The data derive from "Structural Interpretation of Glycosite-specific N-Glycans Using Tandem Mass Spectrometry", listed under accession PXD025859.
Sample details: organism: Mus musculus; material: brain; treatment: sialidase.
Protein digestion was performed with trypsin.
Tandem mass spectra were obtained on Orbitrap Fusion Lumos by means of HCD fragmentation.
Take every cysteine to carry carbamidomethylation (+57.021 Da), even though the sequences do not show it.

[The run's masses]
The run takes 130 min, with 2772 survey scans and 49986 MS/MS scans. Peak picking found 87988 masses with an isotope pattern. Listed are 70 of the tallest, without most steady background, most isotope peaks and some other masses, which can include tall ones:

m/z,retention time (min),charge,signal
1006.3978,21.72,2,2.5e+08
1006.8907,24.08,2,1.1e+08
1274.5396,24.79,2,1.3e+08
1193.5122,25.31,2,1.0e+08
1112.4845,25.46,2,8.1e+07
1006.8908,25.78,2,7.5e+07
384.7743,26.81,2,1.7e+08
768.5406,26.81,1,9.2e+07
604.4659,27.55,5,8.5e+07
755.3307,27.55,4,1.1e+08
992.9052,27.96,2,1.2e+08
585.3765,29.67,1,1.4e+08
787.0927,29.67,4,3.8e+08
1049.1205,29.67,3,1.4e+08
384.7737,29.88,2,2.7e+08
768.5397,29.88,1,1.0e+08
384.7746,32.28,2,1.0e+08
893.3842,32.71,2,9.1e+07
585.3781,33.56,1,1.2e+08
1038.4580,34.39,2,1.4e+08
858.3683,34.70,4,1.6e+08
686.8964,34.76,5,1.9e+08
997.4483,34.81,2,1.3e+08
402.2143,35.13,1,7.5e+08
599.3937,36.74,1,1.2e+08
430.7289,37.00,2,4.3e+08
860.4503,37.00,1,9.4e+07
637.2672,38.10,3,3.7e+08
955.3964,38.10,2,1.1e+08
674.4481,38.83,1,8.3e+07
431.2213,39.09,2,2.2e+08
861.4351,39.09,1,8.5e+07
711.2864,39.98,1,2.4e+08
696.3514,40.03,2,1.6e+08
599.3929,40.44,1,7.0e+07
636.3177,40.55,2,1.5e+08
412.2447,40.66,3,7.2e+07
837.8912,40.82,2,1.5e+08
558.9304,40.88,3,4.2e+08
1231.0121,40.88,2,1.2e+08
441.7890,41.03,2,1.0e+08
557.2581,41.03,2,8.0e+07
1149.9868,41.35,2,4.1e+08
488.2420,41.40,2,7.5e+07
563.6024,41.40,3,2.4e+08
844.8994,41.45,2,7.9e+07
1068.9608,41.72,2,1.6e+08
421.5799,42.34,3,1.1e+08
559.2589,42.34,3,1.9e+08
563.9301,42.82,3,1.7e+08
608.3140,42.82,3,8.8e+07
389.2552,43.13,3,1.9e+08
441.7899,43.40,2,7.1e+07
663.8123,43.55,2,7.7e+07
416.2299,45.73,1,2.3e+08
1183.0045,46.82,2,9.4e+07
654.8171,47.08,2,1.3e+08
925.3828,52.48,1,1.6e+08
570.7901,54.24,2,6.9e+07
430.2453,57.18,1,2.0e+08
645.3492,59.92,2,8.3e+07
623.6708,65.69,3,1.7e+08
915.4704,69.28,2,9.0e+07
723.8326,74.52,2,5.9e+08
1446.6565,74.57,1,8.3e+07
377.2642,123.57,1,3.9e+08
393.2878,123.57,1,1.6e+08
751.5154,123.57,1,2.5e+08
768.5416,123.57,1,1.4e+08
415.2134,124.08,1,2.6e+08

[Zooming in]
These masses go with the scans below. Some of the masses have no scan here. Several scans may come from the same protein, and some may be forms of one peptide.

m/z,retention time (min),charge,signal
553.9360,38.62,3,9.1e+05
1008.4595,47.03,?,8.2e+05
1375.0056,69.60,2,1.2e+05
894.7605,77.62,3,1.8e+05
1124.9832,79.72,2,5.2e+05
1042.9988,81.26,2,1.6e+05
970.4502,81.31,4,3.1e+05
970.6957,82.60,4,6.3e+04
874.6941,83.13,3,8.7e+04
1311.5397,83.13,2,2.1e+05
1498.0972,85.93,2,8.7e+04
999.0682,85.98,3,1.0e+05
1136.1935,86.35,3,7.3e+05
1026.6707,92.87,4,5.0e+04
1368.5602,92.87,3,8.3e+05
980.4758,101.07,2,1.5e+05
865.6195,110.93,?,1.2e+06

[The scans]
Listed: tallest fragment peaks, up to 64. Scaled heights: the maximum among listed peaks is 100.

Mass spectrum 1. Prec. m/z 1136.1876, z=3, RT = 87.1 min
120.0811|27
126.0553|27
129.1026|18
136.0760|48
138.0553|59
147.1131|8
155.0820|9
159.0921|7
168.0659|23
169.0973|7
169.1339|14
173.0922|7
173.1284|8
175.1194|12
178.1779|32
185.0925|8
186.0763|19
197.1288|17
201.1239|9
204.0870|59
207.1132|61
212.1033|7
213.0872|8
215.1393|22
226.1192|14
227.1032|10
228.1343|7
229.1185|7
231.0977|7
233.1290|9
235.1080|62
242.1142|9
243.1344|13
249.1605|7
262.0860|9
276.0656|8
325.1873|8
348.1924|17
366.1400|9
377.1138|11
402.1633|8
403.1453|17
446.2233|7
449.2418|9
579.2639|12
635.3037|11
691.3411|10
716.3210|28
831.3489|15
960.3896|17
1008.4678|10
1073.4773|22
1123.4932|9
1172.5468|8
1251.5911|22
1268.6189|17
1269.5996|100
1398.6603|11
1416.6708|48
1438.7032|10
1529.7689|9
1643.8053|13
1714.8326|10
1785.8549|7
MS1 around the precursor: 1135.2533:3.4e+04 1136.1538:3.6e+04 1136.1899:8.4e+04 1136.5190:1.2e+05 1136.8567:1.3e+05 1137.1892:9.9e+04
Peak annotations:
147.1131  y1+
579.2639  y5+
716.3210  y6+
831.3489  y7+
960.3896  y8+
1073.4773  y9+
1172.5468  y10+
1269.5996  y11+
635.3037  y11++
1416.6708  y12+
1643.8053  y14+
1714.8326  y15+
1785.8549  y16+
235.1080  b2+
348.1924  b3+
449.2418  b4+
129.1026  y1-H2O+
231.0977  y4-NH3++
1251.5911  y11-H2O+
1398.6603  y12-H2O+
207.1132  a2+
155.0820  internal AT-H2O
169.1339  internal PV-CO
173.0922  internal AT
197.1288  internal PV
215.1393  internal IT
228.1343  internal NI
243.1344  internal LE
262.0860  internal TC
276.0656  internal CD
377.1138  internal TCD
691.3411  internal PVLEDH
120.0811  Imm-F
136.0760  Imm-Y
Top candidate: AYITCDSFSSATESTAANIFPVLEDHTSEN[Deamidated]K
Chance of being right: 95%
Source protein: Reticulon-4 (Rtn4, Q99P72)

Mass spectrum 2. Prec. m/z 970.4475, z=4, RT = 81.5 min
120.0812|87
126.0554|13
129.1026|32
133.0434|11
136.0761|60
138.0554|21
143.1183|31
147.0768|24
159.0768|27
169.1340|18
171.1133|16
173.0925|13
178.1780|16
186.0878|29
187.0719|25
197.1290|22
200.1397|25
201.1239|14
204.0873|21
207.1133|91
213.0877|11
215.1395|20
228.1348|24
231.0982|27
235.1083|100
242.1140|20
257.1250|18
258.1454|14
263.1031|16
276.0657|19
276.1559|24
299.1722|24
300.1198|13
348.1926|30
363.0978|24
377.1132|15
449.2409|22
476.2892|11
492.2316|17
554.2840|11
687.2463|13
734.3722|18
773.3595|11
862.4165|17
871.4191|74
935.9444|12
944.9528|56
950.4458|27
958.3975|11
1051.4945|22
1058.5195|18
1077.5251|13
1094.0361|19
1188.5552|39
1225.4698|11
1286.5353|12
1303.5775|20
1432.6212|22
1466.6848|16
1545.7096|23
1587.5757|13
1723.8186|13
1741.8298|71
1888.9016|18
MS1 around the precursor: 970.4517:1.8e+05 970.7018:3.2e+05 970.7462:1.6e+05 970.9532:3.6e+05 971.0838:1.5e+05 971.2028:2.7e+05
Relative to scan 1, this peptide measures about 472.22 Da heavier. Shared peaks include scan 1's b2+, b3+ and b4+. Shifted by that mass: that scan's y5+ to 1051.4945 (y9+ here), y6+ to 1188.5552 (y10+ here), y7+ to 1303.5775 (y11+ here), y8+ to 1432.6212 (y12+ here), y9+ to 1545.7096 (y13+ here).
Peak annotations:
276.1559  y2+
492.2316  y4+
734.3722  y6+
950.4458  y8+
1051.4945  y9+
1188.5552  y10+
1303.5775  y11+
1432.6212  y12+
1545.7096  y13+
773.3595  y13++
1741.8298  y15+
871.4191  y15++
1888.9016  y16+
944.9528  y16++
1058.5195  y18++
1094.0361  y19++
235.1083  b2+
348.1926  b3+
449.2409  b4+
958.3975  b8+
129.1026  y1-H2O+
258.1454  y2-H2O+
1723.8186  y15-H2O+
862.4165  y15-H2O++
935.9444  y16-H2O++
1286.5353  b12-H2O+
207.1133  a2+
159.0768  internal SA
169.1340  internal PV-CO
173.0925  internal AT
186.0878  internal AN
197.1290  internal PV
200.1397  internal NI-CO
213.0877  internal TE-H2O
215.1395  internal IT
228.1348  internal NI
231.0982  internal TE
257.1250  internal AAN
276.0657  internal CD
299.1722  internal ANI
363.0978  internal CDS
377.1132  internal TCD
554.2840  internal PVLED
120.0812  Imm-F
133.0434  Imm-C(cam)
136.0761  Imm-Y
Top candidate: AYITCDSFSSATESTAANIFPVLEDHTSENKTDEK
Chance of being right: 99%
Source protein: Reticulon-4 (Rtn4, Q99P72)

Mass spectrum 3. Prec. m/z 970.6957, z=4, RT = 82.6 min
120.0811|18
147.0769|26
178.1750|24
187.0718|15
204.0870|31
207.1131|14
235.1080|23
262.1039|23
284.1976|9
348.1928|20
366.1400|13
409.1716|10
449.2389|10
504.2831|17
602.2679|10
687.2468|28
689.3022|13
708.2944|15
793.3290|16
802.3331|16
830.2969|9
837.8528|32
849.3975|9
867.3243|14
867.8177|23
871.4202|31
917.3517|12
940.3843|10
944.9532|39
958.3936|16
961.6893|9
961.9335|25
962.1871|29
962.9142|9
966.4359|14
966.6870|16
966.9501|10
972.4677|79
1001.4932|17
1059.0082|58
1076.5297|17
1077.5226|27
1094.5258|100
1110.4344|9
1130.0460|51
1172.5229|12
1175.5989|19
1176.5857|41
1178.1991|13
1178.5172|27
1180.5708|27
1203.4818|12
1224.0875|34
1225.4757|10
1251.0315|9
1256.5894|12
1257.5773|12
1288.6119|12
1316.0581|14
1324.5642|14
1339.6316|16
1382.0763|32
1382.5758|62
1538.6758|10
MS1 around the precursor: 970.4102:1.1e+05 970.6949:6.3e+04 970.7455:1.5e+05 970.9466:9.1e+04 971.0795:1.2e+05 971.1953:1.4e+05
Compared with scan 2, this peptide measures about 0.99 Da heavier. The peaks in common include that scan's b2+, b3+, b4+, b8+, y15++ and y16++. Moved by the same mass, divided by the ion's charge: scan 2's y18++ to 1059.0082, y19++ to 1094.5258.
Peak annotations:
871.4202  y15++
944.9532  y16++
1001.4932  y17++
1059.0082  y18++
1094.5258  y19++
1130.0460  y20++
1180.5708  y21++
1224.0875  y22++
1288.6119  y23++
1178.1991  y32+++
235.1080  b2+
348.1928  b3+
449.2389  b4+
958.3936  b8+
708.2944  y12-NH3++
793.3290  b7-H2O+
940.3843  b8-H2O+
207.1131  a2+
966.4359  prec-NH3++++
409.1716  internal SFSS
120.0811  Imm-F
966.6870  prec-NH3++++ iso1
Top candidate: AYITCDSFSSATESTAAN[Deamidated]IFPVLEDHTSENKTDEK
Chance of being right: 90%
Source protein: Reticulon-4 (Rtn4, Q99P72)

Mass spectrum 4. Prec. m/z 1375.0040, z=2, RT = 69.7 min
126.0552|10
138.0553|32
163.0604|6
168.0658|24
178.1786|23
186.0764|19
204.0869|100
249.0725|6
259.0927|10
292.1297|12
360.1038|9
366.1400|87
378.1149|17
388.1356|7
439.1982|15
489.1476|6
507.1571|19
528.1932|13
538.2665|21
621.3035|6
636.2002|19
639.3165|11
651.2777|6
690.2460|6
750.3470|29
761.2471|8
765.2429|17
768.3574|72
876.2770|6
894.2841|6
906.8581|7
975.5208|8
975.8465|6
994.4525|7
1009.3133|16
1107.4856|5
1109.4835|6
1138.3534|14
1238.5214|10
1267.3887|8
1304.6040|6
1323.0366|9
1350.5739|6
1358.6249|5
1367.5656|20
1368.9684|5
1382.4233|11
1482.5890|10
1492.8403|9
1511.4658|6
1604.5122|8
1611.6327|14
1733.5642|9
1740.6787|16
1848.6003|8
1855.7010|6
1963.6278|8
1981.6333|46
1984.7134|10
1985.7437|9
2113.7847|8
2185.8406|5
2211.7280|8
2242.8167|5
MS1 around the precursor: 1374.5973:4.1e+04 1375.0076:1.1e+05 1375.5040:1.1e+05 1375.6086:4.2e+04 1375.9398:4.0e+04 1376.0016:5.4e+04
Peak annotations:
249.0725  y2+
378.1149  y3+
507.1571  y4+
636.2002  y5+
765.2429  y6+
894.2841  y7+
1009.3133  y8+
1138.3534  y9+
1267.3887  y10+
1382.4233  y11+
1511.4658  y12+
1981.6333  y16+
2211.7280  y18+
292.1297  b2+
439.1982  b3+
538.2665  b4+
639.3165  b5+
768.3574  b6+
994.4525  b8+
1109.4835  b9+
1238.5214  b10+
1367.5656  b11+
1482.5890  b12+
1611.6327  b13+
1740.6787  b14+
1855.7010  b15+
2113.7847  b17+
2242.8167  b18+
360.1038  y3-H2O+
489.1476  y4-H2O+
876.2770  y7-H2O+
1963.6278  y16-H2O+
621.3035  b5-H2O+
750.3470  b6-H2O+
259.0927  internal EE
388.1356  internal EEE
Top candidate: YQFVTEPEDEEDEEDEEEEEDD
Chance of being right: 99%
Source protein: Reticulon-4 (Rtn4, Q99P72)

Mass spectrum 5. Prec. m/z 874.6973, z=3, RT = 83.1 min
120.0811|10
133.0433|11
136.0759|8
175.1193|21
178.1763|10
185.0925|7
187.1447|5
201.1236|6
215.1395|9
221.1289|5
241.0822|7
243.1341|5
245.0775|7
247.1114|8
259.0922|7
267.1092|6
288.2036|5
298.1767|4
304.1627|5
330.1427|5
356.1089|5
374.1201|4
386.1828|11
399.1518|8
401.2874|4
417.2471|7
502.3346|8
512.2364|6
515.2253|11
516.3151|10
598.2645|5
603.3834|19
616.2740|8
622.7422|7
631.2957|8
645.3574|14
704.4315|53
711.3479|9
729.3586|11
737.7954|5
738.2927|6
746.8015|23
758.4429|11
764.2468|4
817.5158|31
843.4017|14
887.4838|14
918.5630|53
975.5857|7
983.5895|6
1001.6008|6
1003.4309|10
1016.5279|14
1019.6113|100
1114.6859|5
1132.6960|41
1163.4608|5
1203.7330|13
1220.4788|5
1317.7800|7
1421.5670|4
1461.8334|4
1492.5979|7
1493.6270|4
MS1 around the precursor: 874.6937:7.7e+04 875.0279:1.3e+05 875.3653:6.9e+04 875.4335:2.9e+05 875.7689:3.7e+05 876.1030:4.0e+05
Peak annotations:
175.1193  y1+
304.1627  y2+
417.2471  y3+
516.3151  y4+
645.3574  y5+
758.4429  y6+
887.4838  y7+
1016.5279  y8+
259.0922  b2+
374.1201  b3+
241.0822  b2-H2O+
356.1089  b3-H2O+
Top candidate: EEDEEEEEDDEDLEELEVLER
Chance of being right: 99%
Source protein: Reticulon-4 (Rtn4, Q99P72)

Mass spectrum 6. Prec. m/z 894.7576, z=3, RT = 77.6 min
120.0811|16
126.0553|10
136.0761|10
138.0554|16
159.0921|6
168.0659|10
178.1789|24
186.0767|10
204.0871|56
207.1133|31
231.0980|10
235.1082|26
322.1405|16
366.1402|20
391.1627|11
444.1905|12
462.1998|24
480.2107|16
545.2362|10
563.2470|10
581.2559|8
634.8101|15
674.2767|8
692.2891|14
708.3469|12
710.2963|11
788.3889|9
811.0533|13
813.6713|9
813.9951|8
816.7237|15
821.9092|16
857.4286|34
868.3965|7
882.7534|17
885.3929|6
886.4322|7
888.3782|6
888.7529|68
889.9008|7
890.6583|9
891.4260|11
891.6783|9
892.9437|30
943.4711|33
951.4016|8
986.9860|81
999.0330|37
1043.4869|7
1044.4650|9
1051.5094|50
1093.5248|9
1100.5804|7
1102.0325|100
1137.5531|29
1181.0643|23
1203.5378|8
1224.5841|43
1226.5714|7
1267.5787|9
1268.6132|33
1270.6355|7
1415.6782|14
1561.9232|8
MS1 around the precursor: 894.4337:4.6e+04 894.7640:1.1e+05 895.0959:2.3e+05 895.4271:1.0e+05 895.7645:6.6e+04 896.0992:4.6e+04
Peak annotations:
1268.6132  y11+
634.8101  y11++
1415.6782  y12+
708.3469  y12++
821.9092  y14++
857.4286  y15++
892.9437  y16++
943.4711  y17++
986.9860  y18++
1051.5094  y19++
1102.0325  y20++
1137.5531  y21++
1181.0643  y22++
1224.5841  y23++
816.7237  y23+++
235.1082  b2+
322.1405  b3+
480.2107  b5+
581.2559  b6+
710.2963  b7+
1267.5787  b13+
1093.5248  y20-NH3++
391.1627  b4-H2O+
462.1998  b5-H2O+
563.2470  b6-H2O+
692.2891  b7-H2O+
951.4016  b10-H2O+
207.1133  a2+
888.7529  prec-H2O+++
231.0980  internal TE
120.0811  Imm-F
Top candidate: SFSSATESTAANIFPVLEDHTSENK
Chance of being right: 99%
Source protein: Reticulon-4 (Rtn4, Q99P72)

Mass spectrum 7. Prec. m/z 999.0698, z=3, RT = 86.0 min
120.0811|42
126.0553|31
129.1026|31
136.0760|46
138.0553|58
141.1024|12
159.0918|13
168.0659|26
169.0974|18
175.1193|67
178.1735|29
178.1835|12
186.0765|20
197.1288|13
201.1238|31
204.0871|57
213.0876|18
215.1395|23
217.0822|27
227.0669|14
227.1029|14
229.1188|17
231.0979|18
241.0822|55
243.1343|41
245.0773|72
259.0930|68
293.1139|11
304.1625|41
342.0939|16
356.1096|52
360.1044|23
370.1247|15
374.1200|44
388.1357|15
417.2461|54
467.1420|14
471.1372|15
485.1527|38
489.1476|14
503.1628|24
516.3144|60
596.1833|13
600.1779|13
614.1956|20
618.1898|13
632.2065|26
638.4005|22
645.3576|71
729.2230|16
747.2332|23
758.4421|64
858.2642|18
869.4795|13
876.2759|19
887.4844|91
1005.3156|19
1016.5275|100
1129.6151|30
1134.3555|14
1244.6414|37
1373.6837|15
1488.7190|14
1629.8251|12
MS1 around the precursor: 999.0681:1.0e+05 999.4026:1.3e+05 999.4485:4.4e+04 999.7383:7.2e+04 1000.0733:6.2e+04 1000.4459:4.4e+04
Relative to scan 5, this peptide measures about 373.12 Da heavier. Shared peaks include scan 5's y1+, y2+, y3+, y4+, y5+, y6+, y7+ and y8+.
Peak annotations:
175.1193  y1+
304.1625  y2+
417.2461  y3+
516.3144  y4+
645.3576  y5+
758.4421  y6+
887.4844  y7+
1016.5275  y8+
1129.6151  y9+
1244.6414  y10+
1373.6837  y11+
1488.7190  y12+
259.0930  b2+
374.1200  b3+
503.1628  b4+
632.2065  b5+
747.2332  b6+
876.2759  b7+
1005.3156  b8+
1134.3555  b9+
869.4795  y7-H2O+
241.0822  b2-H2O+
356.1096  b3-H2O+
485.1527  b4-H2O+
614.1956  b5-H2O+
729.2230  b6-H2O+
858.2642  b7-H2O+
231.0979  a2+
201.1238  internal DL-CO
215.1395  internal LE-CO
217.0822  internal ED-CO
227.0669  internal ED-H2O
229.1188  internal DL
243.1343  internal LE
245.0773  internal ED
342.0939  internal EDD-H2O
360.1044  internal EDD
370.1247  internal EEE-H2O
388.1357  internal EEE
489.1476  internal DEED
Top candidate: EEDEEDEEEEEDDEDLEELEVLER
Chance of being right: 99%
Source protein: Reticulon-4 (Rtn4, Q99P72)

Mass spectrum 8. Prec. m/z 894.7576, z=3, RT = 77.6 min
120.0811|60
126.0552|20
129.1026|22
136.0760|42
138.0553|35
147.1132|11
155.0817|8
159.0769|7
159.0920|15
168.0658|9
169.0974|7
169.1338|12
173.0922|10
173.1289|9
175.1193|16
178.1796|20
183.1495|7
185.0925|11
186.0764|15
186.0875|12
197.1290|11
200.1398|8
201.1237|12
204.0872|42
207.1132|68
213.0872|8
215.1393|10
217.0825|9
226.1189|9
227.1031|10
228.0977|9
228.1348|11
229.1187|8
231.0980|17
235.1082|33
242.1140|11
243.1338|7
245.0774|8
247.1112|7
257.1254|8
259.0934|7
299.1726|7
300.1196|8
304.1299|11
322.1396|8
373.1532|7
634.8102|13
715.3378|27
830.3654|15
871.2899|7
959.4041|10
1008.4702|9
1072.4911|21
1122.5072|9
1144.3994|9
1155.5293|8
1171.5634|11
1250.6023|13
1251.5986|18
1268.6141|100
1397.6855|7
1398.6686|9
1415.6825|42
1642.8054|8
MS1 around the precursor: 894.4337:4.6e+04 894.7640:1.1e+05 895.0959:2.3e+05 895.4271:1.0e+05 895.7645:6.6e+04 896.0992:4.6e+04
Same precursor as scan 6 and at about the same time. The peaks in common include scan 6's b2+, b3+, y11+, y11++ and y12+.
Peak annotations:
147.1132  y1+
715.3378  y6+
830.3654  y7+
959.4041  y8+
1072.4911  y9+
1171.5634  y10+
1268.6141  y11+
634.8102  y11++
1415.6825  y12+
1642.8054  y14+
235.1082  b2+
322.1396  b3+
129.1026  y1-H2O+
1250.6023  y11-H2O+
304.1299  b3-H2O+
207.1132  a2+
155.0817  internal AT-H2O
159.0769  internal SA
169.1338  internal PV-CO
173.0922  internal AT
186.0875  internal AN
197.1290  internal PV
200.1398  internal NI-CO
213.0872  internal TE-H2O
215.1393  internal LE-CO
217.0825  internal ES
228.1348  internal NI
231.0980  internal TE
243.1338  internal LE
245.0774  internal ED
257.1254  internal AAN
299.1726  internal ANI
120.0811  Imm-F
1251.5986  y11-H2O+ iso1
Top candidate: SFSSATESTAANIFPVLEDHTSENK
Chance of being right: 90%
Source protein: Reticulon-4 (Rtn4, Q99P72)

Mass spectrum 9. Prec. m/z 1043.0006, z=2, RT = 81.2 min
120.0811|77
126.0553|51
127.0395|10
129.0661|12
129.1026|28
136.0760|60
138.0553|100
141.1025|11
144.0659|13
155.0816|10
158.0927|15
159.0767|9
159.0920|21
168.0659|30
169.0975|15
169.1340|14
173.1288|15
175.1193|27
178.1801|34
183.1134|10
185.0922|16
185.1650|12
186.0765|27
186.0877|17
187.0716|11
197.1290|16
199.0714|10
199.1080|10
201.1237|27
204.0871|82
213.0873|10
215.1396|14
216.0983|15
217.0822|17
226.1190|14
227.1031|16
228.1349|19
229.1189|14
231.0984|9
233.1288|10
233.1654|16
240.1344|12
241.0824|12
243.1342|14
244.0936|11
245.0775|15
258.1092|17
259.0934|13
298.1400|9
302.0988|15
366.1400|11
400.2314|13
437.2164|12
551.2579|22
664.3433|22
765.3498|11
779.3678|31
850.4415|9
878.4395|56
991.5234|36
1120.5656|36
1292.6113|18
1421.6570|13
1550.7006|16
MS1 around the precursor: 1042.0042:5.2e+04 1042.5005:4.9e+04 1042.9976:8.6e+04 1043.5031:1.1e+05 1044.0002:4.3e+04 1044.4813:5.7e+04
Peak annotations:
1421.6570  y13+
437.2164  b4+
551.2579  b5+
664.3433  b6+
779.3678  b7+
878.4395  b8+
991.5234  b9+
1120.5656  b10+
850.4415  a8+
244.0936  internal EGG
120.0811  Imm-F
Top candidate: LGEHNIDVLEGGEQFIDAE
Chance of being right: 85%
Source protein: RIKEN cDNA 1810009J06 gene (1810009J06Rik, Q9CPN7)

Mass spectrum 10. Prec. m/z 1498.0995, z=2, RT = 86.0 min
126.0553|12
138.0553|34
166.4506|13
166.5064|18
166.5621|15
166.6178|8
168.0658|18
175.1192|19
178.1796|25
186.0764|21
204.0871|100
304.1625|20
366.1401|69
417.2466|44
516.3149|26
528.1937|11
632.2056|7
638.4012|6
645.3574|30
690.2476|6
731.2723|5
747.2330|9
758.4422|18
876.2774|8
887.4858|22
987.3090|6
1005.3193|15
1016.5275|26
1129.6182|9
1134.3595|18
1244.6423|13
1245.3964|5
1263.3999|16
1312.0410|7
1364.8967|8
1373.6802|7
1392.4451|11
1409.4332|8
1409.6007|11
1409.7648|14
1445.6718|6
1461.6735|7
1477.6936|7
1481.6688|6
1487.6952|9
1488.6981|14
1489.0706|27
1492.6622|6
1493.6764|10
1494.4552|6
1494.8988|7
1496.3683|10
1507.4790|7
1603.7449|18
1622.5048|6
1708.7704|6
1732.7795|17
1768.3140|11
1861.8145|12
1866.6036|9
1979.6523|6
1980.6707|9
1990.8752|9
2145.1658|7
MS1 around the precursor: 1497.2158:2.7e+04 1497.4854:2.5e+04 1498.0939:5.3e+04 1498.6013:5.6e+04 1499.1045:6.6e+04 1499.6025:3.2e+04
Same neutral mass as scan 7, at another charge and at about the same time. Shared peaks include scan 7's y5+, y6+, y7+, y8+, y9+, y10+, y11+ and y12+.
Peak annotations:
175.1192  y1+
304.1625  y2+
417.2466  y3+
516.3149  y4+
645.3574  y5+
758.4422  y6+
887.4858  y7+
1016.5275  y8+
1129.6182  y9+
1244.6423  y10+
1373.6802  y11+
1488.6981  y12+
1603.7449  y13+
1732.7795  y14+
1861.8145  y15+
1990.8752  y16+
632.2056  b5+
747.2330  b6+
876.2774  b7+
1005.3193  b8+
1134.3595  b9+
1263.3999  b10+
1392.4451  b11+
1507.4790  b12+
1622.5048  b13+
1979.6523  b16+
987.3090  b8-H2O+
1245.3964  b10-H2O+
1980.6707  b16+ iso1
Top candidate: EEDEEDEEEEEDDEDLEELEVLER
Chance of being right: 99%
Source protein: Reticulon-4 (Rtn4, Q99P72)

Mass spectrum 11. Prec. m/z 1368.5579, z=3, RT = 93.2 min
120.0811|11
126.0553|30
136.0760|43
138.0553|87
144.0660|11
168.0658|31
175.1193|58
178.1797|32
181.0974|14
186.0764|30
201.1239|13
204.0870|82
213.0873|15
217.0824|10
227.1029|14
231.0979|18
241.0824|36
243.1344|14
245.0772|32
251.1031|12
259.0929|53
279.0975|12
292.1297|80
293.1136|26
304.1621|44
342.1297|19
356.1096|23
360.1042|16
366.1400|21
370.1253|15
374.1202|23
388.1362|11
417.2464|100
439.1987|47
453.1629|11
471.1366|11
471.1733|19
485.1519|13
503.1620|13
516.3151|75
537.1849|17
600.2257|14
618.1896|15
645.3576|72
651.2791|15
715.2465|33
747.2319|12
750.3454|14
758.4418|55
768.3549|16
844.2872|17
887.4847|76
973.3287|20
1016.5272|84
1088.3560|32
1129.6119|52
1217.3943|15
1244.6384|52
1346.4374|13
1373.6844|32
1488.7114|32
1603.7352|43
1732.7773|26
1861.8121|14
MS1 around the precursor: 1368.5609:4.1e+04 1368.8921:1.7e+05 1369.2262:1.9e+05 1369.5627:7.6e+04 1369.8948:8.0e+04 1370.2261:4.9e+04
Against scan 7, this peptide measures about 1108.46 Da heavier. Shared peaks include scan 7's y5+, y6+, y7+, y8+, y9+, y10+, y11+ and y12+.
Peak annotations:
175.1193  y1+
304.1621  y2+
417.2464  y3+
516.3151  y4+
645.3576  y5+
758.4418  y6+
887.4847  y7+
1016.5272  y8+
1129.6119  y9+
1244.6384  y10+
1373.6844  y11+
1488.7114  y12+
1603.7352  y13+
1732.7773  y14+
1861.8121  y15+
292.1297  b2+
439.1987  b3+
768.3549  b6+
750.3454  b6-H2O+
201.1239  internal VT
213.0873  internal TE-H2O
217.0824  internal ED-CO
227.1029  internal EP
231.0979  internal TE
241.0824  internal EE-H2O
243.1344  internal LE
245.0772  internal ED
259.0929  internal EE
342.1297  internal PED
356.1096  internal EDE-H2O
360.1042  internal EDD
370.1253  internal EEE-H2O
374.1202  internal EDE
388.1362  internal EEE
471.1733  internal EPED
503.1620  internal EDEE
715.2465  internal PEDEED
120.0811  Imm-F
136.0760  Imm-Y
Top candidate: YQFVTEPEDEEDEEDEEEEEDDEDLEELEVLER
Chance of being right: 99%
Source protein: Reticulon-4 (Rtn4, Q99P72)

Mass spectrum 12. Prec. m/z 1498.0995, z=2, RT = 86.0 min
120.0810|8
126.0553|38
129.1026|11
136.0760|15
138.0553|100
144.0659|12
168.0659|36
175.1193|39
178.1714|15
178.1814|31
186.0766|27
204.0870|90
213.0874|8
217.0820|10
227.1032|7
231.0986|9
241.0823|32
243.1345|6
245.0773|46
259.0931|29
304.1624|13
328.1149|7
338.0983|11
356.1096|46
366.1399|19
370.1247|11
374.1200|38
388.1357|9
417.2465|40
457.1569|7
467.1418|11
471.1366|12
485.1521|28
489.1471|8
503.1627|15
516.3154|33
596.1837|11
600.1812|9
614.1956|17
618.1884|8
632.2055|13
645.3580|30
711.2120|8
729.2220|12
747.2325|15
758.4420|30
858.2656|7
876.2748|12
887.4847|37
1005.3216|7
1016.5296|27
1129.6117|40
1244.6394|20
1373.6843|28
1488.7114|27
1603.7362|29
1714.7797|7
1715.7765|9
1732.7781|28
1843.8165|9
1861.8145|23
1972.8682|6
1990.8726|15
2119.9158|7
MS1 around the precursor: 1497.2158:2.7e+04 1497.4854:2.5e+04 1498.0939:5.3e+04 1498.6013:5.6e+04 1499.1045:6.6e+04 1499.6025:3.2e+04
Same precursor as scan 10 and at about the same time. The peaks in common include that scan's y9+, y10+, y11+, y12+, y13+, y14+, y15+ and y16+.
Peak annotations:
175.1193  y1+
304.1624  y2+
417.2465  y3+
516.3154  y4+
645.3580  y5+
758.4420  y6+
887.4847  y7+
1016.5296  y8+
1129.6117  y9+
1244.6394  y10+
1373.6843  y11+
1488.7114  y12+
1603.7362  y13+
1732.7781  y14+
1861.8145  y15+
1990.8726  y16+
2119.9158  y17+
259.0931  b2+
374.1200  b3+
503.1627  b4+
632.2055  b5+
747.2325  b6+
876.2748  b7+
1005.3216  b8+
1714.7797  y14-H2O+
1843.8165  y15-H2O+
1972.8682  y16-H2O+
241.0823  b2-H2O+
356.1096  b3-H2O+
485.1521  b4-H2O+
614.1956  b5-H2O+
729.2220  b6-H2O+
858.2656  b7-H2O+
231.0986  a2+
217.0820  internal ED-CO
243.1345  internal LE
245.0773  internal ED
370.1247  internal EEE-H2O
388.1357  internal EEE
489.1471  internal DEED
1715.7765  y14-H2O+ iso1
Top candidate: EEDEEDEEEEEDDEDLEELEVLER
Chance of being right: 99%
Source protein: Reticulon-4 (Rtn4, Q99P72)

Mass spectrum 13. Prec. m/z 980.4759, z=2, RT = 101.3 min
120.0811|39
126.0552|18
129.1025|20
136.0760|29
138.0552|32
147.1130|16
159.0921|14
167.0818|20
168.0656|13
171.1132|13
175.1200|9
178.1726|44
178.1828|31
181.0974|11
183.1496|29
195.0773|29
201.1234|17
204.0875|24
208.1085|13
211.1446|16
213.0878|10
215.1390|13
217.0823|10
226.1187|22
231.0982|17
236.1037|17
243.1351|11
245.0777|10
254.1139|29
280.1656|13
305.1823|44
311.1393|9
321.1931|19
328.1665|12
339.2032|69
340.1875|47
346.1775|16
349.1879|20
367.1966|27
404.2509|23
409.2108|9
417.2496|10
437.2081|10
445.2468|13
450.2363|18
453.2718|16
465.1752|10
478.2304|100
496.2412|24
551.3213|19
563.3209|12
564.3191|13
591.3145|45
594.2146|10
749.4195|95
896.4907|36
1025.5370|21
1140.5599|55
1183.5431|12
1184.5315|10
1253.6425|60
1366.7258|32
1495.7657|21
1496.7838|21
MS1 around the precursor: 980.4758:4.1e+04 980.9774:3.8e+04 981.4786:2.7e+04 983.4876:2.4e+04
Peak annotations:
147.1130  y1+
305.1823  y3+
404.2509  y4+
551.3213  y5+
749.4195  y7+
896.4907  y8+
1025.5370  y9+
1140.5599  y10+
1253.6425  y11+
1366.7258  y12+
1495.7657  y13+
465.1752  b4+
594.2146  b5+
129.1025  y1-H2O+
201.1234  y2-NH3+
254.1139  b3-H3PO4+
367.1966  b4-H3PO4+
496.2412  b5-H3PO4+
328.1665  internal FPT-H2O
340.1875  internal PIE
346.1775  internal FPT
445.2468  internal PTFV
453.2718  internal PIEI
120.0811  Imm-F
Top candidate: SS[Phospho]PIEIIDEFPTFVSAK
Chance of being right: 75%
Not ruled out: S[Phospho]SPIEIIDEFPTFVSAK (20%)
The site of the modification is ambiguous.
Source protein: Reticulon-4 (Rtn4, Q99P72)

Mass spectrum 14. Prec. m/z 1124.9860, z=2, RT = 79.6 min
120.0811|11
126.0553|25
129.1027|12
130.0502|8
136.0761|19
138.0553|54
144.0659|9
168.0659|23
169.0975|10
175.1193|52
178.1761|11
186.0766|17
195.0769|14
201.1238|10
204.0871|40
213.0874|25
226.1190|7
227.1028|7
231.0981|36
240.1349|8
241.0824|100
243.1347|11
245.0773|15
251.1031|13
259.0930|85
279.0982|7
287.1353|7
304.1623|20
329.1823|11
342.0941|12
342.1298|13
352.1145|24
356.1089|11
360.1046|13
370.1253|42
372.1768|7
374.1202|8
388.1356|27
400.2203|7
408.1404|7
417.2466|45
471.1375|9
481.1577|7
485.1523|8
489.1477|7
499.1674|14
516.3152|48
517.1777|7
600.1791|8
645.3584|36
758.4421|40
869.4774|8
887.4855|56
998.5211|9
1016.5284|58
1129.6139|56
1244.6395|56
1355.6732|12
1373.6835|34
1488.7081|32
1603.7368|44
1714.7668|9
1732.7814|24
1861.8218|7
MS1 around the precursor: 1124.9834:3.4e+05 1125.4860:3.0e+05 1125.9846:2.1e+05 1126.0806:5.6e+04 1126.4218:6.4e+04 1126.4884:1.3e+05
Relative to scan 5, this peptide measures about 373.11 Da lighter. The peaks in common include that scan's y1+, y2+, y3+, y4+, y5+, y6+, y7+ and y8+.
Peak annotations:
175.1193  y1+
304.1623  y2+
417.2466  y3+
516.3152  y4+
645.3584  y5+
758.4421  y6+
887.4855  y7+
1016.5284  y8+
1129.6139  y9+
1244.6395  y10+
1373.6835  y11+
1488.7081  y12+
1603.7368  y13+
1732.7814  y14+
1861.8218  y15+
259.0930  b2+
388.1356  b3+
517.1777  b4+
287.1353  y2-NH3+
400.2203  y3-NH3+
869.4774  y7-H2O+
998.5211  y8-H2O+
1355.6732  y11-H2O+
1714.7668  y14-H2O+
241.0824  b2-H2O+
370.1253  b3-H2O+
499.1674  b4-H2O+
231.0981  a2+
243.1347  internal LE
245.0773  internal ED
342.0941  internal EDD-H2O
356.1089  internal EED-H2O
360.1046  internal EDD
372.1768  internal LEE
374.1202  internal EED
489.1477  internal EEDD
Top candidate: EEEEEDDEDLEELEVLER
Chance of being right: 99%
Source protein: Reticulon-4 (Rtn4, Q99P72)

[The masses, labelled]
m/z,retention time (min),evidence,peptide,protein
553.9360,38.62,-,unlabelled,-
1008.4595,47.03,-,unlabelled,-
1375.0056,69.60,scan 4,YQFVTEPEDEEDEEDEEEEEDD,Rtn4
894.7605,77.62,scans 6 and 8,SFSSATESTAANIFPVLEDHTSENK,Rtn4
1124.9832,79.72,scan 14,EEEEEDDEDLEELEVLER,Rtn4
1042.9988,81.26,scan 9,LGEHNIDVLEGGEQFIDAE,RIKEN cDNA 1810009J06 gene (Q9CPN7)
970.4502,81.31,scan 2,AYITCDSFSSATESTAANIFPVLEDHTSENKTDEK,Rtn4
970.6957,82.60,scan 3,AYITCDSFSSATESTAAN[Deamidated]IFPVLEDHTSENKTDEK,Rtn4
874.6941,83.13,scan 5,EEDEEEEEDDEDLEELEVLER,Rtn4
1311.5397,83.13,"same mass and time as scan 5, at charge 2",EEDEEEEEDDEDLEELEVLER,Rtn4
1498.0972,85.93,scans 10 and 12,EEDEEDEEEEEDDEDLEELEVLER,Rtn4
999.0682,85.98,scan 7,EEDEEDEEEEEDDEDLEELEVLER,Rtn4
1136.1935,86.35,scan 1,AYITCDSFSSATESTAANIFPVLEDHTSEN[Deamidated]K,Rtn4
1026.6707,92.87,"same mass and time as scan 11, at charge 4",YQFVTEPEDEEDEEDEEEEEDDEDLEELEVLER,Rtn4
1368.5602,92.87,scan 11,YQFVTEPEDEEDEEDEEEEEDDEDLEELEVLER,Rtn4
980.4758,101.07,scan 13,SS[Phospho]PIEIIDEFPTFVSAK (site uncertain),Rtn4
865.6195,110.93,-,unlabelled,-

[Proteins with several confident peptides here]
- Scans 1, 2, 3, 4, 5, 6, 7, 8, 10, 11, 12, 13 and 14: 9 peptides of Reticulon-4 (Rtn4, Q99P72). These scans cover residues 26-58, 440-474 and 838-854 of its 1162 residues.